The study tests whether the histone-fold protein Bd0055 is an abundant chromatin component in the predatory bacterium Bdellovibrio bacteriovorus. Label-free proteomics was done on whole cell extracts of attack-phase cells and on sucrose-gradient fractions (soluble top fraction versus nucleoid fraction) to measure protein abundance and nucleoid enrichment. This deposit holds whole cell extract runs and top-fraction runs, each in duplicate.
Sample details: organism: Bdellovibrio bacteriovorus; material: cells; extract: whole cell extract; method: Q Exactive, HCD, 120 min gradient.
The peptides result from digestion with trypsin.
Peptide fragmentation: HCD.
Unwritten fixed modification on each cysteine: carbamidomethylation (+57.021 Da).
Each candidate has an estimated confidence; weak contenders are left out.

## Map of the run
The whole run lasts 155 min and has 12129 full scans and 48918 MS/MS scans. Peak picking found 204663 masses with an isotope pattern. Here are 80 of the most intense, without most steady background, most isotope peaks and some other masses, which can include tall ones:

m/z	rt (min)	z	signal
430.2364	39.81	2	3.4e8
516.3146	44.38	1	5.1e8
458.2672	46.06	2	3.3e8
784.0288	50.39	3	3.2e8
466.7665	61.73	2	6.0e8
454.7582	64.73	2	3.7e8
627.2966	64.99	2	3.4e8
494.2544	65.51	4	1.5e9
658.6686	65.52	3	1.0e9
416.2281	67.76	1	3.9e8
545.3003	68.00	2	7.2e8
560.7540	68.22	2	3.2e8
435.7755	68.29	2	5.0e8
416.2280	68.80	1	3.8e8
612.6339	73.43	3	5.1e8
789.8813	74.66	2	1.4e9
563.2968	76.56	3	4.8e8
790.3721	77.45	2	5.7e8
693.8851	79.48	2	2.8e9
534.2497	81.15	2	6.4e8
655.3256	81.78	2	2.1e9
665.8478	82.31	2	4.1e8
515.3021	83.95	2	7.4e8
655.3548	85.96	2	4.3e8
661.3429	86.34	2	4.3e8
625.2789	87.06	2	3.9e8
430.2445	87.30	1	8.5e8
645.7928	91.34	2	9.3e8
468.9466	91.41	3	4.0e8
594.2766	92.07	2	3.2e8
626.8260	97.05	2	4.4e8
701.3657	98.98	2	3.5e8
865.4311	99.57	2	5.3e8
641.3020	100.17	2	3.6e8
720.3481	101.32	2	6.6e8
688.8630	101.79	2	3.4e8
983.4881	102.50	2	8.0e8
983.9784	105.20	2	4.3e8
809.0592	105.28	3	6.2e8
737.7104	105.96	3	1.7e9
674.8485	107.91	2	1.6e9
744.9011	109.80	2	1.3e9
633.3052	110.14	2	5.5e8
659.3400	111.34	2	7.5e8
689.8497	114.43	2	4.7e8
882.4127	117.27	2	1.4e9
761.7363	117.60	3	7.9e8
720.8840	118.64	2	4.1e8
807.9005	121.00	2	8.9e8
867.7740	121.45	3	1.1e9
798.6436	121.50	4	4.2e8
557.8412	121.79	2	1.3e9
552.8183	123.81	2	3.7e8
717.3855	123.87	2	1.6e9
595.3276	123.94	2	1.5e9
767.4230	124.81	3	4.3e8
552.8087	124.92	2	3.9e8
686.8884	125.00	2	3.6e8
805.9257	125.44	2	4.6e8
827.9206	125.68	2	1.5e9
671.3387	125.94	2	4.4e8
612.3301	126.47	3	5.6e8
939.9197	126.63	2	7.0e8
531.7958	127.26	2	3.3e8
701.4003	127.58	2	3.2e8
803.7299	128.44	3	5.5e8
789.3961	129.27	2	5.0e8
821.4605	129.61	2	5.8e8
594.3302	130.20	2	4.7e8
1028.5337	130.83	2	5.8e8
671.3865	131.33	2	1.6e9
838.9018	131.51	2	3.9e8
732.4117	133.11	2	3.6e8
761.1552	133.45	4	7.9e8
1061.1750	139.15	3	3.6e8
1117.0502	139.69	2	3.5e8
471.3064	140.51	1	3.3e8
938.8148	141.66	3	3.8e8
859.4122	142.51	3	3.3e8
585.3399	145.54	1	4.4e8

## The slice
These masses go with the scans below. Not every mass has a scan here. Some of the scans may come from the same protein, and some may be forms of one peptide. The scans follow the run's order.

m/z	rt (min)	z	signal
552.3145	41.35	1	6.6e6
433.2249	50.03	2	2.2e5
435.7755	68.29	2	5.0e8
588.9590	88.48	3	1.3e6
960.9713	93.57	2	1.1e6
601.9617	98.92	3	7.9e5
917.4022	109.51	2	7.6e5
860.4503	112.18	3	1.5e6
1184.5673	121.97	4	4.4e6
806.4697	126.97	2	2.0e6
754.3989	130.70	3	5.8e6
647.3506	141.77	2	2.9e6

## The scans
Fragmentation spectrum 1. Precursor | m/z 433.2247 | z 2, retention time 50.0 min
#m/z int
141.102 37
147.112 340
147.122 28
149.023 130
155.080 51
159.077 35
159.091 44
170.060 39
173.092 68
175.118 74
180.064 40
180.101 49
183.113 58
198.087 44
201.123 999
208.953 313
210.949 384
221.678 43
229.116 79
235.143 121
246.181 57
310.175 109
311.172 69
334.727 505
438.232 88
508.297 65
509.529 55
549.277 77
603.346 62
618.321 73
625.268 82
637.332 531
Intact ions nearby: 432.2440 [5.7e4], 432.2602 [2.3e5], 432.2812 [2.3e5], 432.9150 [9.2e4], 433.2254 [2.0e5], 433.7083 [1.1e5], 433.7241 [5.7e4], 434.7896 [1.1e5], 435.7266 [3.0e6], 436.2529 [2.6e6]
Proposed peptides: {"DLAQQYK": "unlikely"}
Source protein: Spb1 gene forserine protease (AJ428902) related protein (Bd2272, Q6MKV5), if the peptide is right
Assignments: 147.112 -> y1, 201.123 -> a2, 229.116 -> b2, 310.175 -> y2, 438.232 -> y3, 637.332 -> y5

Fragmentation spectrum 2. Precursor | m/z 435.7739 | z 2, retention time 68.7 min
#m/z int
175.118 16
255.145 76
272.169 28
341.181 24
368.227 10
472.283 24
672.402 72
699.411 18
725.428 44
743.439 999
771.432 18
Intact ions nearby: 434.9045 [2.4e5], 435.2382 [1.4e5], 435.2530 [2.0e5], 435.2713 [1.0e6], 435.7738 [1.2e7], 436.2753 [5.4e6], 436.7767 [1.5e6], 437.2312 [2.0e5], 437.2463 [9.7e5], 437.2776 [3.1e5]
Proposed peptides: {"VVSIPTVR": "likely"}
Source protein: Reverse transcriptase domain-containing protein (AZI86_00440, A0A150WM62), if the peptide is right
Assignments: 175.118 -> y1, 472.283 -> y4, 672.402 -> y6

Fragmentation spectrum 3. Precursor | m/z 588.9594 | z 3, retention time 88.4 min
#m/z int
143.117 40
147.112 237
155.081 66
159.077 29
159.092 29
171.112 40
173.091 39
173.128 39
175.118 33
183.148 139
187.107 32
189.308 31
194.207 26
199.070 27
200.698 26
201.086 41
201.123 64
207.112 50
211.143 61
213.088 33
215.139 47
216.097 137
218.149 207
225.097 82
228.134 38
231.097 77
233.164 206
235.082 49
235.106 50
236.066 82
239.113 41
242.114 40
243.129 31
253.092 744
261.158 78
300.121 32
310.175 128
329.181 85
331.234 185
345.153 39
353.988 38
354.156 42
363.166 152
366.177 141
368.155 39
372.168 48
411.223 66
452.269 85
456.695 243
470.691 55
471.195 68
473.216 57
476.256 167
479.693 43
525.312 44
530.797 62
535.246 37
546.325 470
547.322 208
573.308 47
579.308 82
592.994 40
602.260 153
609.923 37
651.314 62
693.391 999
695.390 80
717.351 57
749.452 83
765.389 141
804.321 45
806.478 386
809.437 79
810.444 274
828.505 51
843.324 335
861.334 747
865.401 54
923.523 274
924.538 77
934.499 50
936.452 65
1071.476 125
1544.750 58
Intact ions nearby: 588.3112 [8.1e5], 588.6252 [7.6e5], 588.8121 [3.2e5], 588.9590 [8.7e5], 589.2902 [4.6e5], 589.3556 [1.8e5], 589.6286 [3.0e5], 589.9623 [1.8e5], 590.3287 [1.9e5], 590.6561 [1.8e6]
Proposed peptides: {"FSHTESDGPLFSQLAK picked at isotope +1": "confident"}
Source protein: Putative adenylate cyclase (cyaA10, Q6MJU7)
Assignments: 147.112 -> y1, 155.081 -> int(GP), 183.148 -> int(PL-CO), 201.123 -> y2-NH3, 207.112 -> a2, 211.143 -> int(PL), 213.088 -> int(TE-H2O), 216.097 -> int(SQ), 218.149 -> y2, 225.097 -> int(SH), 231.097 -> int(TE), 233.164 -> int(LF-CO), 235.106 -> b2, 239.113 -> int(HT), 261.158 -> int(LF), 329.181 -> int(SQL), 331.234 -> y3, 345.153 -> b6++, 354.156 -> b3-H2O, 363.166 -> int(FSQ), 368.155 -> int(HTE), 372.168 -> b3, 452.269 -> y8++, 470.691 -> b9-H2O++, 471.195 -> b9-H2O++ iso1, 473.216 -> b4, 479.693 -> b9++, 546.325 -> y5, 602.260 -> b5, 693.391 -> y6, 765.389 -> y14++, 804.321 -> b7, 806.478 -> y7, 843.324 -> b8-H2O, 861.334 -> b8, 1071.476 -> b10

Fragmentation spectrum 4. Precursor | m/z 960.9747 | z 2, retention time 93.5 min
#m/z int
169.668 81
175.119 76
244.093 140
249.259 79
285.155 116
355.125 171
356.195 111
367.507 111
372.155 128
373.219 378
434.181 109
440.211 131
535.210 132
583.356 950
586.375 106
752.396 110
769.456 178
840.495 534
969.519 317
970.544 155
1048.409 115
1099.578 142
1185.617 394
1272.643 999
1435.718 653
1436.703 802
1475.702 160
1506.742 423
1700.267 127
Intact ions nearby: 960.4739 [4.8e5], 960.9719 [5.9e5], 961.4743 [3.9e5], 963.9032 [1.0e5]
Proposed peptides: {"IGNEAYSSEEASVPLPTR picked at isotope +1": "confident"}
Source protein: Putative adenylate cyclase (cyaA10, Q6MJU7)
Assignments: 175.119 -> y1, 244.093 -> int(NE), 285.155 -> b3, 356.195 -> y3-NH3, 373.219 -> y3, 583.356 -> y5, 769.456 -> y7, 840.495 -> y8, 1185.617 -> y11, 1272.643 -> y12, 1435.718 -> y13, 1506.742 -> y14

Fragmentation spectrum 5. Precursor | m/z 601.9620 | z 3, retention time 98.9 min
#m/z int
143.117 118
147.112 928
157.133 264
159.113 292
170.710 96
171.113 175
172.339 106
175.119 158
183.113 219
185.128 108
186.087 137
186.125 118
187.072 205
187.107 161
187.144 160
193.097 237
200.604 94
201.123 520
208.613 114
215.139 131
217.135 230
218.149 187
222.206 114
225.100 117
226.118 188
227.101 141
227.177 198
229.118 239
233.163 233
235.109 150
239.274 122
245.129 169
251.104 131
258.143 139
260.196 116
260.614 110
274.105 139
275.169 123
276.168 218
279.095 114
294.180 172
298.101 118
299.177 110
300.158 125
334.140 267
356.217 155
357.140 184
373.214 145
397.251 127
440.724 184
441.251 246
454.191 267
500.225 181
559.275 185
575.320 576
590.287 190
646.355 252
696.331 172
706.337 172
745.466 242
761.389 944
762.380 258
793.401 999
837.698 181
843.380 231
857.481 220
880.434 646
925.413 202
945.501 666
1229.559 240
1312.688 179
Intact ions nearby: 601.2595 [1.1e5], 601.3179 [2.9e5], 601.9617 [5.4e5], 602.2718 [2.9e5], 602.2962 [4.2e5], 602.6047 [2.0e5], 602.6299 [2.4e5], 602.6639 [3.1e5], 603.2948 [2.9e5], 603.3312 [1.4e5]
Proposed peptides: {"KFDAIADYSGASHFFK": "confident"}
Source protein: Putative adenylate cyclase (cyaA10, Q6MJU7)
Assignments: 147.112 -> y1, 276.168 -> b2, 294.180 -> y2, 300.158 -> int(DAI), 334.140 -> int(FDA), 440.724 -> y8++, 441.251 -> y3, 575.320 -> b5, 646.355 -> b6, 761.389 -> b7, 793.401 -> y7, 880.434 -> y8, 1229.559 -> y11

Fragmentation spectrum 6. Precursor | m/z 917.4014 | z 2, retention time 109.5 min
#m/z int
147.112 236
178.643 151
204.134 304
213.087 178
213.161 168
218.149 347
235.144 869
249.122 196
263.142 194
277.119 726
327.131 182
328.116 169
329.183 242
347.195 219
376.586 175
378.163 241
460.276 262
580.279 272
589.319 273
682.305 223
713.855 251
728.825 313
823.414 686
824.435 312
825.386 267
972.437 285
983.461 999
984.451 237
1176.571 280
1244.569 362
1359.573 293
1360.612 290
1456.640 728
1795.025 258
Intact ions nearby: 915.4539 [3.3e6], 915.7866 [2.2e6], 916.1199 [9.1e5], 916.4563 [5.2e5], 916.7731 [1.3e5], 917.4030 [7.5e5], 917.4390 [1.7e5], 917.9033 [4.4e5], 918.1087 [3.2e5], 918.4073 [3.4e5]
Proposed peptides: {"VYDPDNFCAYEIEAK": "confident"}
Source protein: Putative adenylate cyclase (cyaA10, Q6MJU7)
Assignments: 147.112 -> y1, 213.087 -> int(DP), 218.149 -> y2, 235.144 -> a2, 263.142 -> b2, 327.131 -> int(PDN), 328.116 -> int(DPD), 329.183 -> y3-H2O, 347.195 -> y3, 378.163 -> b3, 460.276 -> y4, 589.319 -> y5, 728.825 -> y12++, 823.414 -> y7, 983.461 -> y8, 1244.569 -> y10, 1359.573 -> y11, 1456.640 -> y12

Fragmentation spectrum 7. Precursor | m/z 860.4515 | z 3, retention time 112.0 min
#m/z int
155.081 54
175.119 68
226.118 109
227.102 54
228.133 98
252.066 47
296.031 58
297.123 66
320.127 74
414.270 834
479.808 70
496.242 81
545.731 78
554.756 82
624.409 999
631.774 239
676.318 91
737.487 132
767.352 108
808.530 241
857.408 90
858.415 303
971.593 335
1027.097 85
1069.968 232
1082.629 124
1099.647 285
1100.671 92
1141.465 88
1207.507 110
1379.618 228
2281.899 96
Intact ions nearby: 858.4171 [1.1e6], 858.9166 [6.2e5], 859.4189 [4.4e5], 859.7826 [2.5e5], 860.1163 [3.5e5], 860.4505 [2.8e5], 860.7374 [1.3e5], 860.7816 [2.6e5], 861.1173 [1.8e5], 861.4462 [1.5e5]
Proposed peptides: {"ATAPSPHQNSSDSVVQYAIPLPGLK picked at isotope +2": "probable"}
Source protein: Putative adenylate cyclase (cyaA10, Q6MJU7)
Assignments: 155.081 -> b2-H2O, 226.118 -> b3-H2O, 228.133 -> int(VQ), 414.270 -> y4, 624.409 -> y6, 631.774 -> b13-H2O++, 737.487 -> y7, 808.530 -> y8, 971.593 -> y9, 1082.629 -> y10-NH3, 1099.647 -> y10, 1379.618 -> b14

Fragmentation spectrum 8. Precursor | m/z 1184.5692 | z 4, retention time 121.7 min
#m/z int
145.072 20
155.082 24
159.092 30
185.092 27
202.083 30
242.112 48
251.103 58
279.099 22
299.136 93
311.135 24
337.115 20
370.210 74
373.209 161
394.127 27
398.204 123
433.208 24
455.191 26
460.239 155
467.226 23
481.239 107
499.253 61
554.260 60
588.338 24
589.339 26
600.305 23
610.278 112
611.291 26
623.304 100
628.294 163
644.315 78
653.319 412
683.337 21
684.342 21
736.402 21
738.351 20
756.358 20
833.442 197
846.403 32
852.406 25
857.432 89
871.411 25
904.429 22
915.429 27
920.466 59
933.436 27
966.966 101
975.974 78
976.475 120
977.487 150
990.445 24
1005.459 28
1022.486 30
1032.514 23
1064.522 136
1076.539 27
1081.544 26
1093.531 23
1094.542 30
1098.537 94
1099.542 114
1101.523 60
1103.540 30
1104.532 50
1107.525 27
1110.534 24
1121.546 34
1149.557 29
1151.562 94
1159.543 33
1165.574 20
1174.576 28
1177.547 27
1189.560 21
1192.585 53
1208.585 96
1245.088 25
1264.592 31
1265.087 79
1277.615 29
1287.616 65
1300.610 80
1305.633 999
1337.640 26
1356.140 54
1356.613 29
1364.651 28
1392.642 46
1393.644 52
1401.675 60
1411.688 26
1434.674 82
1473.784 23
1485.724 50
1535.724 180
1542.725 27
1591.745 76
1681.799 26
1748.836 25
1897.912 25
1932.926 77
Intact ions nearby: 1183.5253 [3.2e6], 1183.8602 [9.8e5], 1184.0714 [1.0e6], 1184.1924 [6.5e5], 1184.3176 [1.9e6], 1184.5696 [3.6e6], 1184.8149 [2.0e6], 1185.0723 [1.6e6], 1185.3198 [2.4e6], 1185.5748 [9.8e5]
Proposed peptides: no peptide assigned

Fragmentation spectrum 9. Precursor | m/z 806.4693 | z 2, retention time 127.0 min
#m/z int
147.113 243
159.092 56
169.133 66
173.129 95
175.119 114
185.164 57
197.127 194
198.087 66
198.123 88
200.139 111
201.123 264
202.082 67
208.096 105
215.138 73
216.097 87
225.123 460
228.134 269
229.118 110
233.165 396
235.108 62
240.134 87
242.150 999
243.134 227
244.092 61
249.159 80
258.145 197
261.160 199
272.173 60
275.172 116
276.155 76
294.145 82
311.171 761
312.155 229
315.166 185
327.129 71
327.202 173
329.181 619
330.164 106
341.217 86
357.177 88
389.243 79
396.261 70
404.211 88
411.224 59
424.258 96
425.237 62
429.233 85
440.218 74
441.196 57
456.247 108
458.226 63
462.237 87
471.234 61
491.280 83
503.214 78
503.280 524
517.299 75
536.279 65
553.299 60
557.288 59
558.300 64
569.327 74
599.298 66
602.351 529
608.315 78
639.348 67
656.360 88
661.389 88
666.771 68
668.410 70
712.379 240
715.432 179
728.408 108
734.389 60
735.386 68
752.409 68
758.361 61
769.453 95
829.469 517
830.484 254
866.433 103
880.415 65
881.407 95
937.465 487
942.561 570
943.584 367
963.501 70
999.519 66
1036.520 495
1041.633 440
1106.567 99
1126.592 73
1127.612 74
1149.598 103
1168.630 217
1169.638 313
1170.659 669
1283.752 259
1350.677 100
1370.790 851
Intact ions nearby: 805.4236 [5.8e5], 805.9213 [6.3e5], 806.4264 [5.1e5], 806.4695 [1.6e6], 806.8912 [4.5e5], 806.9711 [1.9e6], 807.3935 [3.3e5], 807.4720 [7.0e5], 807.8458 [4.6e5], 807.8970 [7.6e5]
Proposed peptides: {"LQSIEVLNIVNIEK": "confident"}
Source protein: Putative adenylate cyclase (cyaA10, Q6MJU7)
Assignments: 147.113 -> y1, 173.129 -> int(SI-CO), 198.087 -> int(QS-H2O), 200.139 -> int(LN-CO), 201.123 -> int(SI), 215.138 -> int(IE-CO), 216.097 -> int(QS), 225.123 -> b2-NH3, 228.134 -> int(LN), 229.118 -> int(EV), 242.150 -> b2, 243.134 -> int(IE), 258.145 -> y2-H2O, 276.155 -> y2, 311.171 -> b3-H2O, 312.155 -> b3-NH3, 327.202 -> int(VLN), 329.181 -> b3, 330.164 -> int(SIE), 341.217 -> int(LNI), 357.177 -> int(NIE), 389.243 -> y3, 424.258 -> b4-H2O, 425.237 -> b4-NH3, 429.233 -> int(SIEV), 456.247 -> int(EVLN), 458.226 -> int(QSIE), 503.280 -> y4, 553.299 -> b5-H2O, 602.351 -> y5, 715.432 -> y6, 829.469 -> y7, 942.561 -> y8, 1041.633 -> y9, 1170.659 -> y10, 1283.752 -> y11, 1370.790 -> y12
Likely interfering peptide: LFSNLVADAYLEGAK (2+, m/z 805.93): 261.160 -> b2, 275.172 -> y3, 404.211 -> y4, 462.237 -> b4, 517.299 -> y5, 937.465 -> y9

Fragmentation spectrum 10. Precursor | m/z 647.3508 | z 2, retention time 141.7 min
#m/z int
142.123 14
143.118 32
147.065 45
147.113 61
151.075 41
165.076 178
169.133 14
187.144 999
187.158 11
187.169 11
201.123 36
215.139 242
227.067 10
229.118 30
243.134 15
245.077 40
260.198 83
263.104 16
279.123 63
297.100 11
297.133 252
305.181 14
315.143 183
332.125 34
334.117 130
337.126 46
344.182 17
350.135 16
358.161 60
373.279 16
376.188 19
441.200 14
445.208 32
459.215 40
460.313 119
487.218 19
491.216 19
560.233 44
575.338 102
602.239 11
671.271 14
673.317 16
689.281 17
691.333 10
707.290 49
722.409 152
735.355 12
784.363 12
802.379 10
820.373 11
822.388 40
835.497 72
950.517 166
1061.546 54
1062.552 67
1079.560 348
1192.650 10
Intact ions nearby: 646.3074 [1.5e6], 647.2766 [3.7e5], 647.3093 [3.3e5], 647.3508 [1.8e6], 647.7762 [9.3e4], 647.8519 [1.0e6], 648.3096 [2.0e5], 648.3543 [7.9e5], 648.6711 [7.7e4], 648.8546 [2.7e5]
Proposed peptides: {"TLEDLFDSILK": "confident"}
Source protein: Putative adenylate cyclase (cyaA10, Q6MJU7)
Assignments: 147.113 -> y1, 187.144 -> a2, 201.123 -> int(SI), 215.139 -> b2, 227.067 -> int(ED-H2O), 229.118 -> int(DL), 243.134 -> int(LE), 245.077 -> int(ED), 260.198 -> y2, 263.104 -> int(FD), 332.125 -> int(FDS-H2O), 344.182 -> b3, 350.135 -> int(FDS), 358.161 -> int(LED), 373.279 -> y3, 376.188 -> int(DLF), 441.200 -> b4-H2O, 459.215 -> b4, 460.313 -> y4, 491.216 -> int(DLFD), 575.338 -> y5, 722.409 -> y6, 835.497 -> y7, 950.517 -> y8, 1061.546 -> y9-H2O, 1062.552 -> y9-NH3, 1079.560 -> y9, 1192.650 -> y10

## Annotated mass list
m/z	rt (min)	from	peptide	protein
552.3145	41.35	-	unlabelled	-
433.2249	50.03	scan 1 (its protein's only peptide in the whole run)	DLAQQYK (only a guess)	Spb1 gene forserine protease (AJ428902) related protein (Q6MKV5), if the peptide is right (rests on one peptide)
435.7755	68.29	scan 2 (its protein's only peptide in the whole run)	VVSIPTVR (uncertain)	Reverse transcriptase domain-containing protein (A0A150WM62), if the peptide is right (rests on one peptide)
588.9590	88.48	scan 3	FSHTESDGPLFSQLAK picked at isotope +1	cyaA10
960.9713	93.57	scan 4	IGNEAYSSEEASVPLPTR picked at isotope +1	cyaA10
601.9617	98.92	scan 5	KFDAIADYSGASHFFK	cyaA10
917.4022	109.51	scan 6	VYDPDNFCAYEIEAK	cyaA10
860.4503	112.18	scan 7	ATAPSPHQNSSDSVVQYAIPLPGLK picked at isotope +2	cyaA10
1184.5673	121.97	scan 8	unlabelled	-
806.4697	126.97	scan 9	LQSIEVLNIVNIEK	cyaA10
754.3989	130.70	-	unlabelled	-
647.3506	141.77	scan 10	TLEDLFDSILK	cyaA10

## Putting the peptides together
- Scans 3, 4, 5, 6, 7, 9 and 10: 7 peptides of Putative adenylate cyclase (cyaA10, Q6MJU7). These scans cover residues 68-146, 167-177 and 248-272 of its 455 residues.